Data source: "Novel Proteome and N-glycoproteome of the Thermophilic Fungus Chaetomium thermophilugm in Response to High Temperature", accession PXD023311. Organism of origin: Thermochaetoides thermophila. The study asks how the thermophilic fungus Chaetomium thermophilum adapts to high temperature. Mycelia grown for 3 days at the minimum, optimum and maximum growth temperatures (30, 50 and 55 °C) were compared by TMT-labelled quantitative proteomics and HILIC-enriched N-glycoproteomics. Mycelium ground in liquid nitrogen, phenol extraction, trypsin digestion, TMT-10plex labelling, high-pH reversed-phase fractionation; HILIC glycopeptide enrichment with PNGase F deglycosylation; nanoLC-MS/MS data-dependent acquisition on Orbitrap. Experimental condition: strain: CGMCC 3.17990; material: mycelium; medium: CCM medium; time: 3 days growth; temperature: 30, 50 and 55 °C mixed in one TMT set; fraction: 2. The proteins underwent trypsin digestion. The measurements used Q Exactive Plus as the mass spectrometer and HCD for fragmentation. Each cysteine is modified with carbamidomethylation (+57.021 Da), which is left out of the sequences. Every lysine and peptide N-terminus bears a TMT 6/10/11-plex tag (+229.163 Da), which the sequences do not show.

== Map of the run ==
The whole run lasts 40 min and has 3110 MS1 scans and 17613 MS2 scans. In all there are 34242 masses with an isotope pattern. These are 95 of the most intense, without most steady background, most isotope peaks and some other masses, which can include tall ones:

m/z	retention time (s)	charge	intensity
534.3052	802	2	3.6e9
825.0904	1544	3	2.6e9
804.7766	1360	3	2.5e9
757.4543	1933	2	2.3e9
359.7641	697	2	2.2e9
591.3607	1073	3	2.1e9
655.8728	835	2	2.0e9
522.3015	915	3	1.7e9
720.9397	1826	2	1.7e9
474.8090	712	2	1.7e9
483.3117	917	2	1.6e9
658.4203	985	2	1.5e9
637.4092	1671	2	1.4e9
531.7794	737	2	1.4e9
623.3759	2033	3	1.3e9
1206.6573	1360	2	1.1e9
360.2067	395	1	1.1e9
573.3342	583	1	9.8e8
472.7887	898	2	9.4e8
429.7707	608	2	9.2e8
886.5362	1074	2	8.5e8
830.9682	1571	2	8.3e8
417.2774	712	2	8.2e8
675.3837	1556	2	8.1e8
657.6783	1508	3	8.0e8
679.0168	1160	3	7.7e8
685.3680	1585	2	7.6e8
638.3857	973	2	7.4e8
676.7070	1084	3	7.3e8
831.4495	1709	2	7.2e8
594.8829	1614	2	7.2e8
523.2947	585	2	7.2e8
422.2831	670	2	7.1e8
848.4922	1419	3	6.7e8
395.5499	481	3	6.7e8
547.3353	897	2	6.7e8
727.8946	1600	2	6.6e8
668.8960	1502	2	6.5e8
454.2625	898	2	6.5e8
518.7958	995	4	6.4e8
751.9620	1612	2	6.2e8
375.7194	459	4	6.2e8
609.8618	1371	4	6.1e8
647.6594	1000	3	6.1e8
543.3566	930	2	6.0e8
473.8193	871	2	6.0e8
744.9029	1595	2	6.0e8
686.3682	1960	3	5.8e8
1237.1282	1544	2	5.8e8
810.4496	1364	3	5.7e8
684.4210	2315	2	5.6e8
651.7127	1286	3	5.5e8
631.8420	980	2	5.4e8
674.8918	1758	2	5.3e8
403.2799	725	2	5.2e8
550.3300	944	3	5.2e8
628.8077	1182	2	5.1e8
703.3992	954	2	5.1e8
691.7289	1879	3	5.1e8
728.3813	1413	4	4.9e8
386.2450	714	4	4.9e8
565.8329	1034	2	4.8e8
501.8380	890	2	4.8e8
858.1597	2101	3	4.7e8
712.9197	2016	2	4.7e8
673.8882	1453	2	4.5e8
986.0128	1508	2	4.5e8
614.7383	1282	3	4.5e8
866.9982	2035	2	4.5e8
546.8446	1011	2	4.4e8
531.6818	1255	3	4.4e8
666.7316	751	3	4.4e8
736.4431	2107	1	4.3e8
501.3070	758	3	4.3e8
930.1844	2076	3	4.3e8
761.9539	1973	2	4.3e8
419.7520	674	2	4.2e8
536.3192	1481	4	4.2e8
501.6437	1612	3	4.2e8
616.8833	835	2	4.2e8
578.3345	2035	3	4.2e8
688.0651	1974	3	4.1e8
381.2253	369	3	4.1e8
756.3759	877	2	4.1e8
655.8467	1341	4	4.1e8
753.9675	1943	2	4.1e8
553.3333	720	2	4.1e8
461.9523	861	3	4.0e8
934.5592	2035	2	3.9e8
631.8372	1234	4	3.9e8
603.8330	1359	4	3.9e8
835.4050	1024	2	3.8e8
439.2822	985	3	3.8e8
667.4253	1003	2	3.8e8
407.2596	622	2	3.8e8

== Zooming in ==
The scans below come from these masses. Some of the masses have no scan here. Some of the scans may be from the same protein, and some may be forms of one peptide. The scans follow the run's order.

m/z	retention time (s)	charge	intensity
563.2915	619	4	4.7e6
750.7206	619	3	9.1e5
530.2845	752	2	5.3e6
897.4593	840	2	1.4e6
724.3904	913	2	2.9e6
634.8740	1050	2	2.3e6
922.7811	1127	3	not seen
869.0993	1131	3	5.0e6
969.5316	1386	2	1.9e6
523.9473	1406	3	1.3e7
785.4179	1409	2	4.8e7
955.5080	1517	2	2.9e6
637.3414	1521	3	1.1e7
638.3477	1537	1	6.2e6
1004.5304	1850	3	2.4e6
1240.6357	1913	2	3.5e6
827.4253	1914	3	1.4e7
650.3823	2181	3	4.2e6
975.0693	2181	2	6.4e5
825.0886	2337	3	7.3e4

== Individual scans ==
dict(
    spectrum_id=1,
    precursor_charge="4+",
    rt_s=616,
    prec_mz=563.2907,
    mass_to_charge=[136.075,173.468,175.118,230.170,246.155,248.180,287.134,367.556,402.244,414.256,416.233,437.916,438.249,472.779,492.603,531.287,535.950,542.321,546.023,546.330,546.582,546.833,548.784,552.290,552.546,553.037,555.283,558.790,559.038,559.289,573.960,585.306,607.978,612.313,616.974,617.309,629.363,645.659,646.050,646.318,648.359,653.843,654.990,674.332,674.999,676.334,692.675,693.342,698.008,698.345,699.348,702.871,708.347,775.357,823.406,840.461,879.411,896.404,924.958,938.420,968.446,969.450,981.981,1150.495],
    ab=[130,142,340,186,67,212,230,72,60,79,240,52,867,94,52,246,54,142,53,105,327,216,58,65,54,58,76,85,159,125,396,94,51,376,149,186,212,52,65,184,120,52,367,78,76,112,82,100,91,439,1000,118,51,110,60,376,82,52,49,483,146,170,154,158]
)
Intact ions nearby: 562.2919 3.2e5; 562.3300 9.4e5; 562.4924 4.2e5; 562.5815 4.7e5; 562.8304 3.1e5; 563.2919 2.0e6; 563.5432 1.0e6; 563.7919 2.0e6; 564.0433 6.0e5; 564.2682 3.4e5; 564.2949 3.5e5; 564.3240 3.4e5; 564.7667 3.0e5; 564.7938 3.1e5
Assignment: ADGNKRPDYEDENIR
How sure: confident
Protein: ribonuclease Z (CTHT_0022280, G0S423, Chaetomium thermophilum)
Peak labels:
| m/z | ion |
|---|---|
| 175.12 | y1 |
| 402.24 | y3 |
| 531.29 | y4 |
| 646.32 | y5 |
| 775.36 | y6 |
| 938.42 | y7 |
| 1150.50 | y9 |
| 612.31 | y13^3 |
| 416.23 | b2 |
| 472.78 | b5^2 |
| 367.56 | b6^3 |
| 438.25 | b8^3 |
| 492.60 | b9^3 |
| 573.96 | b11^3 |
| 924.96 | b12^2 |
| 616.97 | b12^3 |
| 981.98 | b13^2 |
| 654.99 | b13^3 |
| 542.32 | b6-NH3^2 |
| 648.36 | b8-NH3^2 |
| 558.79 | prec-H2O^4 |
| 559.04 | prec-NH3^4 |
| 136.08 | Imm-Y |
| 230.17 | intact tag |
| 559.29 | prec-NH3^4 isotope |
| 617.31 | b12^3 isotope |

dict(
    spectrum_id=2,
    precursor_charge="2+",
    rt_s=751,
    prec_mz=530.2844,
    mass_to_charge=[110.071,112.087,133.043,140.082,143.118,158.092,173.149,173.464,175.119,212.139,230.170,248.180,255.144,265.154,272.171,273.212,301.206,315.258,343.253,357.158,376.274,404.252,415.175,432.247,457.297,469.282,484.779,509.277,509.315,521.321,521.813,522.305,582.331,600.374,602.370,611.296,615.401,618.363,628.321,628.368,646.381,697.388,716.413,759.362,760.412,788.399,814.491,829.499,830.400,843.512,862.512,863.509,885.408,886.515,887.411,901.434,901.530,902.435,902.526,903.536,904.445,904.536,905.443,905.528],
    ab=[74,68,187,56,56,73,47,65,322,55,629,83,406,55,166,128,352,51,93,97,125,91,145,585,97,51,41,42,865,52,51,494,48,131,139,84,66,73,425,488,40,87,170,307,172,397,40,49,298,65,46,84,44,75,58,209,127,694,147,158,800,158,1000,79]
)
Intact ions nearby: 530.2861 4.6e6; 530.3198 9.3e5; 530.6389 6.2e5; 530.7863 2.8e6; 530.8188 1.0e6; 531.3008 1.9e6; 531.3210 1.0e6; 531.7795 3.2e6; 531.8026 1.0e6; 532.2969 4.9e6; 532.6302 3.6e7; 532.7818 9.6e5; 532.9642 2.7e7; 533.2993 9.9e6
Assignment: AMPVCPR
How sure: fairly confident
Protein: ribonuclease Z (CTHT_0022280, G0S423, Chaetomium thermophilum)
Peak labels:
| m/z | ion |
|---|---|
| 175.12 | y1 |
| 272.17 | y2 |
| 628.32 | y5 |
| 759.36 | y6 |
| 301.21 | b1 |
| 432.25 | b2 |
| 628.37 | b4 |
| 788.40 | b5 |
| 158.09 | y1-NH3 |
| 255.14 | y2-NH3 |
| 415.18 | y3-NH3 |
| 611.30 | y5-NH3 |
| 273.21 | a1 |
| 404.25 | a2 |
| 600.37 | a4 |
| 357.16 | int PVC |
| 112.09 | Imm-R-NH3 |
| 133.04 | Imm-C(cam) |
| 230.17 | intact tag |

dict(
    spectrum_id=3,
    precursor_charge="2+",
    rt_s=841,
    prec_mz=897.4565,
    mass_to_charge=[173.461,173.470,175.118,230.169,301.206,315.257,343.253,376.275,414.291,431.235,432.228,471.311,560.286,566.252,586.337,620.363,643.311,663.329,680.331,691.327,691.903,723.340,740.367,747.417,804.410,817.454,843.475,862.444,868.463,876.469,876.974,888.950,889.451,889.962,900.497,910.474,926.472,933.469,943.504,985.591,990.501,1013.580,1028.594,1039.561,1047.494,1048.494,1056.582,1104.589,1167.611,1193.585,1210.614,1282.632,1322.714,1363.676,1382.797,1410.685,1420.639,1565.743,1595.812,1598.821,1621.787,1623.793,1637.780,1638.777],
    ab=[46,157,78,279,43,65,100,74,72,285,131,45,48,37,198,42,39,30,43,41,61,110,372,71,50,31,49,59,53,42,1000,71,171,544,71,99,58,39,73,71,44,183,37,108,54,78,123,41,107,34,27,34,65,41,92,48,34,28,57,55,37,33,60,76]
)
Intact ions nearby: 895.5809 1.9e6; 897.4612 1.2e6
Assignment: SDQMLQDQNEK
How sure: fairly confident
Protein: ribonuclease Z (CTHT_0022280, G0S423, Chaetomium thermophilum)
Peak labels:
| m/z | ion |
|---|---|
| 376.28 | y1 |
| 747.42 | y4 |
| 862.44 | y5 |
| 990.50 | y6 |
| 432.23 | b2 |
| 560.29 | b3 |
| 691.33 | b4 |
| 804.41 | b5 |
| 1047.49 | b7 |
| 663.33 | a4 |
| 888.95 | prec-NH3^2 |
| 230.17 | intact tag |

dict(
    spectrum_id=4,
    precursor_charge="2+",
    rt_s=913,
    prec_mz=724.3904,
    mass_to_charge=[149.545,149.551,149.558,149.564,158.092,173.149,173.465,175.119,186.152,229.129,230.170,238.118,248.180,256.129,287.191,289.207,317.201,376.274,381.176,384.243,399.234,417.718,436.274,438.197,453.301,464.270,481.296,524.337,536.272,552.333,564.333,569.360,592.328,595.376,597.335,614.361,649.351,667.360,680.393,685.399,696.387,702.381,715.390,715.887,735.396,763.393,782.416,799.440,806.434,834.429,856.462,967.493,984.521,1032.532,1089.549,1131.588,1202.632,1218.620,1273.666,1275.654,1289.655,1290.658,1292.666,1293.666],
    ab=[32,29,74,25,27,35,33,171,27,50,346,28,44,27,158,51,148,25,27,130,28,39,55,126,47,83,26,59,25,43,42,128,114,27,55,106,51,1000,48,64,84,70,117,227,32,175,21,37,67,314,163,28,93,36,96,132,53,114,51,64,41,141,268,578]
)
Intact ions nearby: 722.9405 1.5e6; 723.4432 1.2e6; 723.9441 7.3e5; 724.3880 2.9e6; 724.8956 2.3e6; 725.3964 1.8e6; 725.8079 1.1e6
Assignment: SFQGNAPTGLAR
How sure: fairly confident
Protein: Peptidase S8/S53 domain-containing protein (CTHT_0047840, G0SAU7, Chaetomium thermophilum)
Peak labels:
| m/z | ion |
|---|---|
| 175.12 | y1 |
| 614.36 | y6 |
| 685.40 | y7 |
| 799.44 | y8 |
| 856.46 | y9 |
| 984.52 | y10 |
| 1131.59 | y11 |
| 317.20 | b1 |
| 464.27 | b2 |
| 592.33 | b3 |
| 649.35 | b4 |
| 763.39 | b5 |
| 834.43 | b6 |
| 1032.53 | b8 |
| 1089.55 | b9 |
| 1202.63 | b10 |
| 1273.67 | b11 |
| 158.09 | y1-NH3 |
| 229.13 | y2-NH3 |
| 399.23 | y4-NH3 |
| 597.34 | y6-NH3 |
| 782.42 | y8-NH3 |
| 967.49 | y10-NH3 |
| 289.21 | a1 |
| 436.27 | a2 |
| 564.33 | a3 |
| 735.40 | a5 |
| 806.43 | a6 |
| 715.39 | prec-H2O^2 |
| 715.89 | prec-NH3^2 |
| 238.12 | int PTG-H2O |
| 256.13 | int PTG |
| 230.17 | intact tag |

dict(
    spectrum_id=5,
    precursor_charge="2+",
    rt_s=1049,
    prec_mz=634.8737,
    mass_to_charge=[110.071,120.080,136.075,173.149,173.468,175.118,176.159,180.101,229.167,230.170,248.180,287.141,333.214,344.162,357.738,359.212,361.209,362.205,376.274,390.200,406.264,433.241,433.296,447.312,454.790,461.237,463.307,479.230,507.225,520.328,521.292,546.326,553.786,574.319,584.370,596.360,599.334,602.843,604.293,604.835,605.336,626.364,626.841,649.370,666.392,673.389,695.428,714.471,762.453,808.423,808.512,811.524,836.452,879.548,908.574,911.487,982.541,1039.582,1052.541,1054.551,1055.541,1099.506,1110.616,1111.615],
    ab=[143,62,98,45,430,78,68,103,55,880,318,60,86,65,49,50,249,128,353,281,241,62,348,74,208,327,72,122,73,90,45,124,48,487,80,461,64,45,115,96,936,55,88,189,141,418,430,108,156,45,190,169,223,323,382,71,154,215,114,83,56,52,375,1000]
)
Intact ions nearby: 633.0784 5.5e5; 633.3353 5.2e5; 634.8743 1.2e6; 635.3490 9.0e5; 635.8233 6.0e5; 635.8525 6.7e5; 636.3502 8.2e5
Assignment: CAIVYGK
How sure: confident
Protein: Putative GTP-binding protein (CTHT_0024120, G0S5A5, Chaetomium thermophilum)
Peak labels:
| m/z | ion |
|---|---|
| 376.27 | y1 |
| 433.30 | y2 |
| 596.36 | y3 |
| 695.43 | y4 |
| 808.51 | y5 |
| 879.55 | y6 |
| 390.20 | b1 |
| 461.24 | b2 |
| 574.32 | b3 |
| 673.39 | b4 |
| 836.45 | b5 |
| 362.21 | a1 |
| 433.24 | a2 |
| 546.33 | a3 |
| 626.36 | prec-NH3^2 |
| 136.08 | Imm-Y |
| 230.17 | intact tag |

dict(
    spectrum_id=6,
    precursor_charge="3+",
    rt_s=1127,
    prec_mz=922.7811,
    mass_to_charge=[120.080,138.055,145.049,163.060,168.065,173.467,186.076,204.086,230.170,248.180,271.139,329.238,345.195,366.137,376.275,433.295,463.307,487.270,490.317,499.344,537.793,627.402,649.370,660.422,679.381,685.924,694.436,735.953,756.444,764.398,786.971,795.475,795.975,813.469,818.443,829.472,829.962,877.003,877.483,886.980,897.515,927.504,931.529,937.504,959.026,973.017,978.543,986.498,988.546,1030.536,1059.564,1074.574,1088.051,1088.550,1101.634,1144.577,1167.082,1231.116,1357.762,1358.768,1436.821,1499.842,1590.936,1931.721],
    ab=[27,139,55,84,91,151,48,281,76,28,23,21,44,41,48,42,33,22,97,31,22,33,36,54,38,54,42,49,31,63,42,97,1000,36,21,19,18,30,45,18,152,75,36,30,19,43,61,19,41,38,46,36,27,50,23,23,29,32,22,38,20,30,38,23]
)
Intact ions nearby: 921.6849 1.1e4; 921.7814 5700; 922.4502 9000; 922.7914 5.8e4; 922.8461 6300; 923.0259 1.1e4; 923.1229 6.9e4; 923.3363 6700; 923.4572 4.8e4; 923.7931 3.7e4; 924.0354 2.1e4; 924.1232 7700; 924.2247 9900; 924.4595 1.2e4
Assignment: N(HexNAc2Hex6)VTALGIGGK
How sure: fairly confident
Protein: Peptidase S8/S53 domain-containing protein (CTHT_0047840, G0SAU7, Chaetomium thermophilum)
Peak labels:
| m/z | ion |
|---|---|
| 376.28 | y1 |
| 433.30 | y2 |
| 490.32 | y3 |
| 660.42 | y5 |
| 138.06 | HexNAc fragment oxonium |
| 168.07 | HexNAc-2H2O oxonium |
| 186.08 | HexNAc-H2O oxonium |
| 204.09 | HexNAc oxonium |
| 366.14 | HexHexNAc oxonium |
| 694.44 | Y0^2 |
| 795.98 | Y1^2 |
| 897.52 | Y2^2 |
| 978.54 | Y3^2 |
| 1059.56 | Y4^2 |
| 1590.94 | Y1 |
| 230.17 | intact tag |

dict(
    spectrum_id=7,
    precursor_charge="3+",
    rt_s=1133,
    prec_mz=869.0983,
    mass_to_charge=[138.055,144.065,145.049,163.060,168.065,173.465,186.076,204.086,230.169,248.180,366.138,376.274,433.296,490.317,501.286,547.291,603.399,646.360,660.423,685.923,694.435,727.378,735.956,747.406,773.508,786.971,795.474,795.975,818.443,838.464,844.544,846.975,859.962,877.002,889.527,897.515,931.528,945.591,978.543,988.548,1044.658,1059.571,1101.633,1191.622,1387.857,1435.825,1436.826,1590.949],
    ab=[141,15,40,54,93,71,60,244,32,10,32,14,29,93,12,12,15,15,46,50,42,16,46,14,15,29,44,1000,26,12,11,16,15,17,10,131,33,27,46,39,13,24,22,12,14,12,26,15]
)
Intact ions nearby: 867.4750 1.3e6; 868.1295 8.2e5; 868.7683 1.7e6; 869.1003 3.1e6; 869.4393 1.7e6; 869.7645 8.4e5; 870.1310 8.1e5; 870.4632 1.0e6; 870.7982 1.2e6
Assignment: NVTALGIGGK, glycosylated (about 1216 Da of glycan, composition uncertain), taking the precursor as the M+1 isotope peak
How sure: fairly confident
Protein: Peptidase S8/S53 domain-containing protein (CTHT_0047840, G0SAU7, Chaetomium thermophilum)
Peak labels:
| m/z | ion |
|---|---|
| 376.27 | y1 |
| 433.30 | y2 |
| 490.32 | y3 |
| 603.40 | y4 |
| 660.42 | y5 |
| 773.51 | y6 |
| 844.54 | y7 |
| 945.59 | y8 |
| 1044.66 | y9 |
| 138.06 | HexNAc fragment oxonium |
| 144.07 | HexNAc fragment oxonium |
| 168.07 | HexNAc-2H2O oxonium |
| 186.08 | HexNAc-H2O oxonium |
| 204.09 | HexNAc oxonium |
| 366.14 | HexHexNAc oxonium |
| 694.44 | Y0^2 |
| 795.98 | Y1^2 |
| 897.52 | Y2^2 |
| 978.54 | Y3^2 |
| 1059.57 | Y4^2 |
| 1387.86 | Y0 |
| 1590.95 | Y1 |
| 230.17 | intact tag |

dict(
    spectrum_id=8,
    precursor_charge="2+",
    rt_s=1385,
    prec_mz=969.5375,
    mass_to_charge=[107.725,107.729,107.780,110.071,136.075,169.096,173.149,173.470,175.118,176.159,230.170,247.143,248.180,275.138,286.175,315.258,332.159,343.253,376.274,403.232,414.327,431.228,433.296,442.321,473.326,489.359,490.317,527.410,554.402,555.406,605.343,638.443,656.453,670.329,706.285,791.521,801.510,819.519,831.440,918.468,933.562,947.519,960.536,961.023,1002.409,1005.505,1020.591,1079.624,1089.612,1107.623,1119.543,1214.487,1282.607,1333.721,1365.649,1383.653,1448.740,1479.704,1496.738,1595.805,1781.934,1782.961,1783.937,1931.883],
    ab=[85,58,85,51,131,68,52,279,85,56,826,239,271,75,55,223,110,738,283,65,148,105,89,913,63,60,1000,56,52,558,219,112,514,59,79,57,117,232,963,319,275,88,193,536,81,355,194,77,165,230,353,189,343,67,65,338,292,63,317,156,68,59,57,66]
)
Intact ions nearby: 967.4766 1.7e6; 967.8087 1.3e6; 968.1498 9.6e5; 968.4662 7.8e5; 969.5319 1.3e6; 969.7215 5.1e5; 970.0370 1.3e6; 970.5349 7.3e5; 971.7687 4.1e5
Assignment: LVLTYNSSPEDGGK
How sure: fairly confident
Protein: Trehalose-6-phosphate synthase-like protein (CTHT_0049680, G0SBC0, Chaetomium thermophilum)
Peak labels:
| m/z | ion |
|---|---|
| 376.27 | y1 |
| 433.30 | y2 |
| 490.32 | y3 |
| 605.34 | y4 |
| 831.44 | y6 |
| 918.47 | y7 |
| 1005.51 | y8 |
| 1119.54 | y9 |
| 1282.61 | y10 |
| 1383.65 | y11 |
| 1496.74 | y12 |
| 1595.81 | y13 |
| 343.25 | b1 |
| 442.32 | b2 |
| 555.41 | b3 |
| 656.45 | b4 |
| 819.52 | b5 |
| 933.56 | b6 |
| 1020.59 | b7 |
| 1107.62 | b8 |
| 1333.72 | b10 |
| 1448.74 | b11 |
| 1365.65 | y11-H2O |
| 1479.70 | y12-NH3 |
| 638.44 | b4-H2O |
| 801.51 | b5-H2O |
| 1089.61 | b8-H2O |
| 315.26 | a1 |
| 414.33 | a2 |
| 527.41 | a3 |
| 791.52 | a5 |
| 1079.62 | a8 |
| 961.02 | prec-NH3^2 |
| 136.08 | Imm-Y |
| 230.17 | intact tag |

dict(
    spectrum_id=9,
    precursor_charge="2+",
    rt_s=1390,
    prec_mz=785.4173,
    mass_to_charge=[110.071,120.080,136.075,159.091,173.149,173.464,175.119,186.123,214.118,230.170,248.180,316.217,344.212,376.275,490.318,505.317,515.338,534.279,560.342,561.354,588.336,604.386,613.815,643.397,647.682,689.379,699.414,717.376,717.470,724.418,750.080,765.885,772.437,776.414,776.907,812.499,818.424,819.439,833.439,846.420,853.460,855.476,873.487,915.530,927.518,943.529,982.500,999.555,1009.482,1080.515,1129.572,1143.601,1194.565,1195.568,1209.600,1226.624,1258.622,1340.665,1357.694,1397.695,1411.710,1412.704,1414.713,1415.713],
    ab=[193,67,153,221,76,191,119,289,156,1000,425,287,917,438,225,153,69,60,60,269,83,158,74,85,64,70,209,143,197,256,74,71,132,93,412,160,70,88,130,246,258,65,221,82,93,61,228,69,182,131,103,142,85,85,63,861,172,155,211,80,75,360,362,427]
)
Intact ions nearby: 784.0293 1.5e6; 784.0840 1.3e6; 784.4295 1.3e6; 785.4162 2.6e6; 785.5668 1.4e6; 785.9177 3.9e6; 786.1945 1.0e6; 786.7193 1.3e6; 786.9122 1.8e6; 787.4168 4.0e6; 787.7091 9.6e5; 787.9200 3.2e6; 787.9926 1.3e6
Assignment: NPFEEYANK
How sure: confident
Protein: Prohibitin (CTHT_0057460, G0SCJ5, Chaetomium thermophilum)
Peak labels:
| m/z | ion |
|---|---|
| 376.28 | y1 |
| 490.32 | y2 |
| 561.35 | y3 |
| 724.42 | y4 |
| 853.46 | y5 |
| 982.50 | y6 |
| 1129.57 | y7 |
| 1226.62 | y8 |
| 613.82 | y8^2 |
| 344.21 | b1 |
| 588.34 | b3 |
| 717.38 | b4 |
| 846.42 | b5 |
| 1009.48 | b6 |
| 1080.52 | b7 |
| 1194.57 | b8 |
| 1209.60 | y8-NH3 |
| 316.22 | a1 |
| 560.34 | a3 |
| 689.38 | a4 |
| 818.42 | a5 |
| 776.41 | prec-H2O^2 |
| 776.91 | prec-NH3^2 |
| 120.08 | Imm-F |
| 136.08 | Imm-Y |
| 230.17 | intact tag |
| 1195.57 | b8 isotope |

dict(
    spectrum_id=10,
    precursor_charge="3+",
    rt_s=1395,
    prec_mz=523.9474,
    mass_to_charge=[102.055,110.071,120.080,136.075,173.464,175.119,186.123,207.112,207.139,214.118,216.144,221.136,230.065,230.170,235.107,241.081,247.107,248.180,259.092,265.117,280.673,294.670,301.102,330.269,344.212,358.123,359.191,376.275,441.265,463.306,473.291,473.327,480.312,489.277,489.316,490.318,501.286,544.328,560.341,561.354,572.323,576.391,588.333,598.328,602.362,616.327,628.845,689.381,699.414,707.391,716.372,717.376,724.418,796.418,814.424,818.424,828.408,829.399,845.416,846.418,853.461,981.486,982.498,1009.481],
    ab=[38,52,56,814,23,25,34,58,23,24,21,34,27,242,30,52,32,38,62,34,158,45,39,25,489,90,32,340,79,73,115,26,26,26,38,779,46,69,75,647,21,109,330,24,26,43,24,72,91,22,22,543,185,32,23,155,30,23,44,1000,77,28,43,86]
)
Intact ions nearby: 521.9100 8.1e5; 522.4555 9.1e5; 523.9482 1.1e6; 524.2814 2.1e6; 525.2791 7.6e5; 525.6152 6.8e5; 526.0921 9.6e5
Same neutral mass as scan 9, at another charge and at about the same time. Shared peaks include that scan's b5, b6, y1, y2, y3, y4, y5 and y6.
Assignment: NPFEEYANK
How sure: confident
Protein: Prohibitin (CTHT_0057460, G0SCJ5, Chaetomium thermophilum)
Peak labels:
| m/z | ion |
|---|---|
| 376.28 | y1 |
| 490.32 | y2 |
| 561.35 | y3 |
| 724.42 | y4 |
| 853.46 | y5 |
| 982.50 | y6 |
| 344.21 | b1 |
| 441.27 | b2 |
| 588.33 | b3 |
| 717.38 | b4 |
| 846.42 | b5 |
| 1009.48 | b6 |
| 473.29 | y2-NH3 |
| 544.33 | y3-NH3 |
| 707.39 | y4-NH3 |
| 828.41 | b5-H2O |
| 829.40 | b5-NH3 |
| 560.34 | a3 |
| 689.38 | a4 |
| 818.42 | a5 |
| 981.49 | a6 |
| 207.11 | int YA-CO |
| 235.11 | int YA |
| 241.08 | int EE-H2O |
| 259.09 | int EE |
| 102.06 | Imm-E |
| 120.08 | Imm-F |
| 136.08 | Imm-Y |
| 230.17 | intact tag |

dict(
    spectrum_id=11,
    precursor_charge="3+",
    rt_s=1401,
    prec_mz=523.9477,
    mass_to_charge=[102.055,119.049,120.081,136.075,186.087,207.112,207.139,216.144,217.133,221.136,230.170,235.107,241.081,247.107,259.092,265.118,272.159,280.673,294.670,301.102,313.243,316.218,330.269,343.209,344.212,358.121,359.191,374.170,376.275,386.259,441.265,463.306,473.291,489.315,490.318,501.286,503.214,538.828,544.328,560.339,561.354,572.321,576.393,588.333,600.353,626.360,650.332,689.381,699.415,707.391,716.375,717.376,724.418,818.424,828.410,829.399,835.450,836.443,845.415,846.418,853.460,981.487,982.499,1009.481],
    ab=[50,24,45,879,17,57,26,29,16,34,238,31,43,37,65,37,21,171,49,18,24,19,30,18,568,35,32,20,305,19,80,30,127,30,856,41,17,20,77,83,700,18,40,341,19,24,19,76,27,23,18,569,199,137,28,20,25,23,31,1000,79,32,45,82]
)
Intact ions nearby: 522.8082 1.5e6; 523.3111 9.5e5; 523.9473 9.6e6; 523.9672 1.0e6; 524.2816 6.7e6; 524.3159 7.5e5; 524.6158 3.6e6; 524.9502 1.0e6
Same precursor as scan 10 and at about the same time. Shared peaks include that scan's b5, b6, y1, y2, y3, y4, y5 and y6.
Assignment: NPFEEYANK
How sure: confident
Protein: Prohibitin (CTHT_0057460, G0SCJ5, Chaetomium thermophilum)
Peak labels:
| m/z | ion |
|---|---|
| 376.28 | y1 |
| 490.32 | y2 |
| 561.35 | y3 |
| 724.42 | y4 |
| 853.46 | y5 |
| 982.50 | y6 |
| 344.21 | b1 |
| 441.27 | b2 |
| 588.33 | b3 |
| 717.38 | b4 |
| 846.42 | b5 |
| 1009.48 | b6 |
| 473.29 | y2-NH3 |
| 544.33 | y3-NH3 |
| 707.39 | y4-NH3 |
| 835.45 | y5-H2O |
| 828.41 | b5-H2O |
| 829.40 | b5-NH3 |
| 316.22 | a1 |
| 560.34 | a3 |
| 689.38 | a4 |
| 818.42 | a5 |
| 981.49 | a6 |
| 186.09 | int AN |
| 207.11 | int YA-CO |
| 235.11 | int YA |
| 241.08 | int EE-H2O |
| 259.09 | int EE |
| 374.17 | int PFE |
| 503.21 | int PFEE |
| 102.06 | Imm-E |
| 120.08 | Imm-F |
| 136.08 | Imm-Y |
| 230.17 | intact tag |

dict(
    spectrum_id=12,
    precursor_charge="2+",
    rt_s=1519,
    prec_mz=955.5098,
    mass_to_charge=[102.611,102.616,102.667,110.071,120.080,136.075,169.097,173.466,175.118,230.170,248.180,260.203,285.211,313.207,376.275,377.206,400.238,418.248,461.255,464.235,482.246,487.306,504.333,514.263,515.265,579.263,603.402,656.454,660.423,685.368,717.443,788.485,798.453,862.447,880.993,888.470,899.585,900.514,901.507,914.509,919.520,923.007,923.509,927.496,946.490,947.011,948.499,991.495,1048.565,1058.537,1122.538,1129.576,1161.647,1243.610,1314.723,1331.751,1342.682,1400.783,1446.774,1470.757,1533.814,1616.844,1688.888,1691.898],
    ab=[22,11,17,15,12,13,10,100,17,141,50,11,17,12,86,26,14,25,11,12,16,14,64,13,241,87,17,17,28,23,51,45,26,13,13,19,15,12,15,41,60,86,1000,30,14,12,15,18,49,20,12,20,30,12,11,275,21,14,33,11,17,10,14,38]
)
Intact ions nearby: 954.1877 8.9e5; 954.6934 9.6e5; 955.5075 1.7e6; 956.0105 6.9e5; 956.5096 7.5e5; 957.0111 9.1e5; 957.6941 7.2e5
Assignment: M(ox)SN(deam)GLLEMAGGVQK
How sure: confident
Protein: Reductase-like protein (CTHT_0068090, G0SGZ3, Chaetomium thermophilum)
Peak labels:
| m/z | ion |
|---|---|
| 376.28 | y1 |
| 504.33 | y2 |
| 603.40 | y3 |
| 660.42 | y4 |
| 717.44 | y5 |
| 788.49 | y6 |
| 919.52 | y7 |
| 1048.57 | y8 |
| 1161.65 | y9 |
| 1331.75 | y11 |
| 1446.77 | y12 |
| 1533.81 | y13 |
| 377.21 | b1 |
| 464.24 | b2 |
| 579.26 | b3 |
| 862.45 | b6 |
| 991.50 | b7 |
| 1122.54 | b8 |
| 487.31 | y2-NH3 |
| 1314.72 | y11-NH3 |
| 400.24 | b2-CH4SO |
| 515.27 | b3-CH4SO |
| 685.37 | b5-CH4SO |
| 798.45 | b6-CH4SO |
| 927.50 | b7-CH4SO |
| 1058.54 | b8-CH4SO |
| 1129.58 | b9-CH4SO |
| 1243.61 | b11-CH4SO |
| 1342.68 | b12-CH4SO |
| 923.51 | prec-CH4SO^2 |
| 230.17 | intact tag |

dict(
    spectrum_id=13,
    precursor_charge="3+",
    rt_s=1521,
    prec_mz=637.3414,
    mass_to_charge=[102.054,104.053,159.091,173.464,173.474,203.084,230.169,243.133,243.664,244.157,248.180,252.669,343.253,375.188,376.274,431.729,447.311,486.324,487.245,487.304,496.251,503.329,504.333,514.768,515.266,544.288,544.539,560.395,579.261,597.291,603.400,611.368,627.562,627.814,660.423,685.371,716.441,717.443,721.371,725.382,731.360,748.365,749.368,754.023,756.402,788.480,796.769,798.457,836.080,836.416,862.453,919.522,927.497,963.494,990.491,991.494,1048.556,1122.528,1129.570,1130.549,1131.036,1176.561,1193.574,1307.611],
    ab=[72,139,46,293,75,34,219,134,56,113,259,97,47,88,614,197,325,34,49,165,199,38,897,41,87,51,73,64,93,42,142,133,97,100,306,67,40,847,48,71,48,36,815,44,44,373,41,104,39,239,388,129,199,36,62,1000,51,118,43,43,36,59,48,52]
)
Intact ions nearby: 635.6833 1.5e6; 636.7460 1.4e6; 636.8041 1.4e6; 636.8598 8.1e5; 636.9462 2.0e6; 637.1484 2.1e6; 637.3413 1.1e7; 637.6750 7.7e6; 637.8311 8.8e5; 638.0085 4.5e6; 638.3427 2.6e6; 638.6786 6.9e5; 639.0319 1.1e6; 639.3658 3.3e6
Same neutral mass as scan 12, at another charge and at about the same time. Recurring here: scan 12's y1, y2, y3, y4, y5, y6, y7 and y8.
Assignment: M(ox)SN(deam)GLLEMAGGVQK
How sure: confident
Protein: Reductase-like protein (CTHT_0068090, G0SGZ3, Chaetomium thermophilum)
Peak labels:
| m/z | ion |
|---|---|
| 376.27 | y1 |
| 504.33 | y2 |
| 252.67 | y2^2 |
| 603.40 | y3 |
| 660.42 | y4 |
| 717.44 | y5 |
| 788.48 | y6 |
| 919.52 | y7 |
| 1048.56 | y8 |
| 579.26 | b3 |
| 749.37 | b5 |
| 862.45 | b6 |
| 991.49 | b7 |
| 1122.53 | b8 |
| 1193.57 | b9 |
| 1307.61 | b11 |
| 486.32 | y2-H2O |
| 487.30 | y2-NH3 |
| 244.16 | y2-NH3^2 |
| 515.27 | b3-CH4SO |
| 685.37 | b5-CH4SO |
| 731.36 | b5-H2O |
| 798.46 | b6-CH4SO |
| 927.50 | b7-CH4SO |
| 1129.57 | b9-CH4SO |
| 721.37 | a5 |
| 963.49 | a7 |
| 203.08 | int MA |
| 243.13 | int LE |
| 102.05 | Imm-E |
| 104.05 | Imm-M |
| 230.17 | intact tag |

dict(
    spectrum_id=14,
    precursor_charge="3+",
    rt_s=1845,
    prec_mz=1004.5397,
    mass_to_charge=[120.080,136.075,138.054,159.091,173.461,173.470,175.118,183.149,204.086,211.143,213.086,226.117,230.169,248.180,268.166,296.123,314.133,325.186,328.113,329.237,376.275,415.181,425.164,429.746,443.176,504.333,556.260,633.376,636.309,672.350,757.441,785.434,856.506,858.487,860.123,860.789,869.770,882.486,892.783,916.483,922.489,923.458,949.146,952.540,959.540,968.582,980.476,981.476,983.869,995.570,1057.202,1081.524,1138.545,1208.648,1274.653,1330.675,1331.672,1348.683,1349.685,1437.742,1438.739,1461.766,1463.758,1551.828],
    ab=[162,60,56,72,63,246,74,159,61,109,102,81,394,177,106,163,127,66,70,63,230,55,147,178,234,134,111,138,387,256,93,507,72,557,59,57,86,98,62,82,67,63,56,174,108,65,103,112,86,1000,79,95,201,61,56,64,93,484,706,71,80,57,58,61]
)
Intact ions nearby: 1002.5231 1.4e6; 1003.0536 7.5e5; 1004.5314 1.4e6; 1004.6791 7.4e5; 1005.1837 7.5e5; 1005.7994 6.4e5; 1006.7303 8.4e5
Assignment: AQQDLPLPNTEIIPLGTGSSIPSNYR isolated at M+1
How sure: leaning
Alternatives: AQQDLPLPN(deam)TEIIPLGTGSSIPSNYR, doubtful
The extra dalton could be deamidation or an isotope peak.
Protein: ribonuclease Z (CTHT_0022280, G0S423, Chaetomium thermophilum)
Peak labels, assuming the first:
| m/z | ion |
|---|---|
| 175.12 | y1 |
| 636.31 | y5 |
| 923.46 | y8 |
| 980.48 | y9 |
| 1081.52 | y10 |
| 1138.55 | y11 |
| 1348.68 | y13 |
| 1461.77 | y14 |
| 672.35 | b4 |
| 785.43 | b5 |
| 882.49 | b6 |
| 995.57 | b7 |
| 1330.68 | y13-H2O |
| 757.44 | a5 |
| 268.17 | int PLG |
| 325.19 | int LPN |
| 136.08 | Imm-Y |
| 230.17 | intact tag |
| 981.48 | y9 isotope |
| 1331.67 | y13-H2O isotope |
| 1349.69 | y13 isotope |

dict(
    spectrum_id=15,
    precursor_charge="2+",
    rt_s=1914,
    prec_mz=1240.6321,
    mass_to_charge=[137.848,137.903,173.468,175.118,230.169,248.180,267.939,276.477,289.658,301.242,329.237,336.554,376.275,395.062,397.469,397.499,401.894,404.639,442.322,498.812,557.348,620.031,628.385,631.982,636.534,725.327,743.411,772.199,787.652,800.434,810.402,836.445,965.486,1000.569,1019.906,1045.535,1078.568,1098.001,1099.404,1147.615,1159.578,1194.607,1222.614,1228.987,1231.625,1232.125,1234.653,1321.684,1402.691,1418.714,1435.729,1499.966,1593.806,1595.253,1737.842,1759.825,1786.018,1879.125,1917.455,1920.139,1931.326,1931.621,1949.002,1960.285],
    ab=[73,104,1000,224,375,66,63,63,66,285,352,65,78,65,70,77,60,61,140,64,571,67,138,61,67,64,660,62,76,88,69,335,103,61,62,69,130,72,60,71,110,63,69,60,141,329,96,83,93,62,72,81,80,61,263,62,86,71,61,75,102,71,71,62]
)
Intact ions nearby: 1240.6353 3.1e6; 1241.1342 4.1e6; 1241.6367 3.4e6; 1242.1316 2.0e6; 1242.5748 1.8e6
Assignment: VLDADGSGTNSGVLEGMQFVVR
How sure: confident
Protein: Peptidase S8/S53 domain-containing protein (CTHT_0047840, G0SAU7, Chaetomium thermophilum)
Peak labels:
| m/z | ion |
|---|---|
| 175.12 | y1 |
| 836.45 | y7 |
| 965.49 | y8 |
| 1078.57 | y9 |
| 1234.65 | y11 |
| 1321.68 | y12 |
| 1435.73 | y13 |
| 1593.81 | y15 |
| 1737.84 | y17 |
| 329.24 | b1 |
| 442.32 | b2 |
| 557.35 | b3 |
| 628.39 | b4 |
| 743.41 | b5 |
| 800.43 | b6 |
| 1045.54 | b9 |
| 1159.58 | b10 |
| 1402.69 | b13 |
| 1418.71 | y13-NH3 |
| 301.24 | a1 |
| 1231.63 | prec-H2O^2 |
| 1232.13 | prec-NH3^2 |
| 230.17 | intact tag |

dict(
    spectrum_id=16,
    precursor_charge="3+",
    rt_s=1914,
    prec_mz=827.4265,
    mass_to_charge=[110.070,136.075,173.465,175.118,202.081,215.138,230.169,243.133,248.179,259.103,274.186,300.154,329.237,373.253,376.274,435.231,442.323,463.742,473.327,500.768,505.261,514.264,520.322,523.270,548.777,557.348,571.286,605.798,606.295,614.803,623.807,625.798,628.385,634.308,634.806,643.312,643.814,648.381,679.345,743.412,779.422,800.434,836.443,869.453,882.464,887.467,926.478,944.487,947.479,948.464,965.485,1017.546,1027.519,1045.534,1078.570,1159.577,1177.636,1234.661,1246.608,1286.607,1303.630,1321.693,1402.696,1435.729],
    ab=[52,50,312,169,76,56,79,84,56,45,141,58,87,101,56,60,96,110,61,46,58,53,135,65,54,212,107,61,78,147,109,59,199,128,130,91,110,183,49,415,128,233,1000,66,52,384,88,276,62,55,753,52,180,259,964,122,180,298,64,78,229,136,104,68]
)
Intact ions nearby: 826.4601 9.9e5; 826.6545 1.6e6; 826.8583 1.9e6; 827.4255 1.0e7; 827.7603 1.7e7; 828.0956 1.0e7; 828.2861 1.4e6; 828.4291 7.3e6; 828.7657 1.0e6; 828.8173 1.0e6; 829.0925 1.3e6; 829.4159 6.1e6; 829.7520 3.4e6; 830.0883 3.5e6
Same neutral mass as scan 15, in a different charge state and at about the same time. Shared peaks include scan 15's b13, y1, y7, y8, y9, y11, y12 and y13.
Assignment: VLDADGSGTNSGVLEGMQFVVR
How sure: confident
Protein: Peptidase S8/S53 domain-containing protein (CTHT_0047840, G0SAU7, Chaetomium thermophilum)
Peak labels:
| m/z | ion |
|---|---|
| 175.12 | y1 |
| 274.19 | y2 |
| 373.25 | y3 |
| 520.32 | y4 |
| 648.38 | y5 |
| 779.42 | y6 |
| 836.44 | y7 |
| 965.49 | y8 |
| 1078.57 | y9 |
| 1177.64 | y10 |
| 1234.66 | y11 |
| 1321.69 | y12 |
| 1435.73 | y13 |
| 329.24 | b1 |
| 442.32 | b2 |
| 557.35 | b3 |
| 628.39 | b4 |
| 743.41 | b5 |
| 800.43 | b6 |
| 887.47 | b7 |
| 944.49 | b8 |
| 1045.53 | b9 |
| 1159.58 | b10 |
| 1246.61 | b11 |
| 1303.63 | b12 |
| 1402.70 | b13 |
| 947.48 | y8-H2O |
| 948.46 | y8-NH3 |
| 869.45 | b7-H2O |
| 926.48 | b8-H2O |
| 1027.52 | b9-H2O |
| 1286.61 | b12-NH3 |
| 1017.55 | a9 |
| 202.08 | int NS |
| 215.14 | int LE-CO |
| 243.13 | int LE |
| 259.10 | int NSG |
| 300.15 | int LDA |
| 230.17 | intact tag |

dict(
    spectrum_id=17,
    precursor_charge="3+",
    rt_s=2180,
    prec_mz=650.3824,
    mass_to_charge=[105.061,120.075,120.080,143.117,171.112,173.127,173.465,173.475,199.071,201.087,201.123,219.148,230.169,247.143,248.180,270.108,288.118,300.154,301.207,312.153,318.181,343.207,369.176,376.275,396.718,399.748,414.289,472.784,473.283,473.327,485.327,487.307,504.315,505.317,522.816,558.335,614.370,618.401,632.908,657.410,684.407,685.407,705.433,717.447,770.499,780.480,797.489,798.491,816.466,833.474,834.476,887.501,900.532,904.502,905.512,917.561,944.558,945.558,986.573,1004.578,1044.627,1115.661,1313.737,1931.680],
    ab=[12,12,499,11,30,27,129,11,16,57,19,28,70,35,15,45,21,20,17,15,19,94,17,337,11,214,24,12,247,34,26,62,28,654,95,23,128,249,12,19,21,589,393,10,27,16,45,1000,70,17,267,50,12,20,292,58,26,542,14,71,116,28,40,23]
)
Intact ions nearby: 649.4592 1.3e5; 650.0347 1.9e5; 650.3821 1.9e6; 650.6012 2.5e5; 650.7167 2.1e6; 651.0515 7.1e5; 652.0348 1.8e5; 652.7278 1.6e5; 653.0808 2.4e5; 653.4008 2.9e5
Assignment: AIAEALFVAESLEK
How sure: confident
Protein: Filamentation protein (CTHT_0025140, G0S5Q9, Chaetomium thermophilum)
Peak labels:
| m/z | ion |
|---|---|
| 376.28 | y1 |
| 505.32 | y2 |
| 618.40 | y3 |
| 705.43 | y4 |
| 834.48 | y5 |
| 905.51 | y6 |
| 1004.58 | y7 |
| 301.21 | b1 |
| 414.29 | b2 |
| 485.33 | b3 |
| 614.37 | b4 |
| 685.41 | b5 |
| 798.49 | b6 |
| 945.56 | b7 |
| 1044.63 | b8 |
| 1115.66 | b9 |
| 487.31 | y2-H2O |
| 816.47 | y5-H2O |
| 887.50 | y6-H2O |
| 986.57 | y7-H2O |
| 780.48 | b6-H2O |
| 1313.74 | b11-H2O |
| 657.41 | a5 |
| 770.50 | a6 |
| 917.56 | a7 |
| 143.12 | int VA-CO |
| 171.11 | int VA |
| 173.13 | int SL-CO |
| 201.09 | int AE |
| 201.12 | int SL |
| 219.15 | int FV-CO |
| 247.14 | int FV |
| 270.11 | int AES-H2O |
| 288.12 | int AES |
| 300.15 | int VAE |
| 318.18 | int FVA |
| 120.08 | Imm-F |
| 230.17 | intact tag |

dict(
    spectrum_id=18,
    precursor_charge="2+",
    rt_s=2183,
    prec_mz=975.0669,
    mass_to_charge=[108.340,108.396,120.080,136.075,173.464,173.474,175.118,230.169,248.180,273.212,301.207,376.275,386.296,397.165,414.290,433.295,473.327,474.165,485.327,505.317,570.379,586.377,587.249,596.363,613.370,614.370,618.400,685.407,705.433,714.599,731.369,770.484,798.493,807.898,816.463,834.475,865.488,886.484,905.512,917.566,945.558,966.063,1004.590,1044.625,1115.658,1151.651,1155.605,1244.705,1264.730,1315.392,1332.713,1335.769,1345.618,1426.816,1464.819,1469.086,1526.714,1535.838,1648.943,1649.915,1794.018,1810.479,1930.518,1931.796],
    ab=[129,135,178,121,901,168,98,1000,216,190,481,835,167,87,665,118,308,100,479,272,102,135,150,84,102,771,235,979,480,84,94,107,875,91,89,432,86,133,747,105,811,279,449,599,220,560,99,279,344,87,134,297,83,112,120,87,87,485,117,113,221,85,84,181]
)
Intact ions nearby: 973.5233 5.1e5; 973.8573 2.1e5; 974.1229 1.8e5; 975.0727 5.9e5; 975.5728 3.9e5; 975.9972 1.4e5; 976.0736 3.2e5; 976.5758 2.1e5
The same neutral mass as scan 17, in a different charge state and at about the same time. Recurring here: that scan's b8, b9, y1, y2, y3, y4, y5 and y6.
Assignment: AIAEALFVAESLEK
How sure: confident
Protein: Filamentation protein (CTHT_0025140, G0S5Q9, Chaetomium thermophilum)
Peak labels:
| m/z | ion |
|---|---|
| 376.28 | y1 |
| 505.32 | y2 |
| 618.40 | y3 |
| 705.43 | y4 |
| 834.48 | y5 |
| 905.51 | y6 |
| 1151.65 | y8 |
| 1264.73 | y9 |
| 1335.77 | y10 |
| 1464.82 | y11 |
| 1535.84 | y12 |
| 1648.94 | y13 |
| 301.21 | b1 |
| 414.29 | b2 |
| 485.33 | b3 |
| 614.37 | b4 |
| 685.41 | b5 |
| 798.49 | b6 |
| 945.56 | b7 |
| 1044.63 | b8 |
| 1115.66 | b9 |
| 1244.71 | b10 |
| 816.46 | y5-H2O |
| 596.36 | b4-H2O |
| 1426.82 | b12-H2O |
| 273.21 | a1 |
| 386.30 | a2 |
| 586.38 | a4 |
| 917.57 | a7 |
| 966.06 | prec-H2O^2 |
| 120.08 | Imm-F |
| 230.17 | intact tag |

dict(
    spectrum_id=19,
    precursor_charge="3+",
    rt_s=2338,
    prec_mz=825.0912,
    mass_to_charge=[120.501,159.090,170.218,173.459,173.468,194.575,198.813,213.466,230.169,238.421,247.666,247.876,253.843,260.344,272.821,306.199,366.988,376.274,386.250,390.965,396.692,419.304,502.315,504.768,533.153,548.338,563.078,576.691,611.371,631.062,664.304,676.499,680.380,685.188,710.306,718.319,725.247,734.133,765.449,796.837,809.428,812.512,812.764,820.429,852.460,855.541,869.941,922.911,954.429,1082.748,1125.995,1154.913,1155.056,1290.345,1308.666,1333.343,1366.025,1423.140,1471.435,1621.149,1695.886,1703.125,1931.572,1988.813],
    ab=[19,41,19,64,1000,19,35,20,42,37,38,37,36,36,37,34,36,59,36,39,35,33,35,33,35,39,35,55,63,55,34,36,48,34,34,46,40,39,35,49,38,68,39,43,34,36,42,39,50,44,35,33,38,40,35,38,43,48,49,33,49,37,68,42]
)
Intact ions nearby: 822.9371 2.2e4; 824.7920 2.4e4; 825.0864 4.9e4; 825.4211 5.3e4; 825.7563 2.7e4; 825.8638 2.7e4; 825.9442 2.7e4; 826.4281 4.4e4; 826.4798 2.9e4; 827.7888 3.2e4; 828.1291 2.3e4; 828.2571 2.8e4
Assignment: no confident match

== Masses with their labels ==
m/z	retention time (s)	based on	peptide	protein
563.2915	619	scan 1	ADGNKRPDYEDENIR	ribonuclease Z (G0S423)
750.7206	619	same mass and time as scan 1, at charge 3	ADGNKRPDYEDENIR	ribonuclease Z (G0S423)
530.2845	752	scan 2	AMPVCPR	ribonuclease Z (G0S423)
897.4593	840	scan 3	SDQMLQDQNEK	ribonuclease Z (G0S423)
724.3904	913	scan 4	SFQGNAPTGLAR	Peptidase S8/S53 domain-containing protein (G0SAU7)
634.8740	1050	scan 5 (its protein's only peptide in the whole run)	CAIVYGK	Putative GTP-binding protein (G0S5A5) (rests on one peptide)
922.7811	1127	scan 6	N(HexNAc2Hex6)VTALGIGGK	Peptidase S8/S53 domain-containing protein (G0SAU7)
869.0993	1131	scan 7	NVTALGIGGK plus an N-glycan near 1216 Da; its composition is open, taking the precursor as the M+1 isotope peak	Peptidase S8/S53 domain-containing protein (G0SAU7)
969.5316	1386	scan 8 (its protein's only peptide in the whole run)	LVLTYNSSPEDGGK	Trehalose-6-phosphate synthase-like protein (G0SBC0) (rests on one peptide)
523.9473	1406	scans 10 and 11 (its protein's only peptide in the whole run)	NPFEEYANK	Prohibitin (G0SCJ5) (rests on one peptide)
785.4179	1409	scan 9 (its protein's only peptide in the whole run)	NPFEEYANK	Prohibitin (G0SCJ5) (rests on one peptide)
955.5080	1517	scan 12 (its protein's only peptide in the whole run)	M(ox)SN(deam)GLLEMAGGVQK	Reductase-like protein (G0SGZ3) (rests on one peptide)
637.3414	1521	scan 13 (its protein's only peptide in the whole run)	M(ox)SN(deam)GLLEMAGGVQK	Reductase-like protein (G0SGZ3) (rests on one peptide)
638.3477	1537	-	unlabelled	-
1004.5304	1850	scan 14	AQQDLPLPNTEIIPLGTGSSIPSNYR isolated at M+1 (uncertain)	ribonuclease Z (G0S423)
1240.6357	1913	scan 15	VLDADGSGTNSGVLEGMQFVVR	Peptidase S8/S53 domain-containing protein (G0SAU7)
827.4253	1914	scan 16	VLDADGSGTNSGVLEGMQFVVR	Peptidase S8/S53 domain-containing protein (G0SAU7)
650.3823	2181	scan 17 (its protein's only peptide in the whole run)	AIAEALFVAESLEK	Filamentation protein (G0S5Q9) (rests on one peptide)
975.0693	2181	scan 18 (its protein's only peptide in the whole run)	AIAEALFVAESLEK	Filamentation protein (G0S5Q9) (rests on one peptide)
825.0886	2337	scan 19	unlabelled	-

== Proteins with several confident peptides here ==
- Scans 1, 2, 3 and 14: 4 peptides of ribonuclease Z (CTHT_0022280, G0S423, Chaetomium thermophilum). These scans cover residues 885-895, 934-940, 948-962 and 1357-1382 of its 1682 residues.
- Scans 4, 6, 7, 15 and 16: 3 peptides of Peptidase S8/S53 domain-containing protein (CTHT_0047840, G0SAU7, Chaetomium thermophilum). These scans cover residues 144-155 and 239-270 of its 496 residues.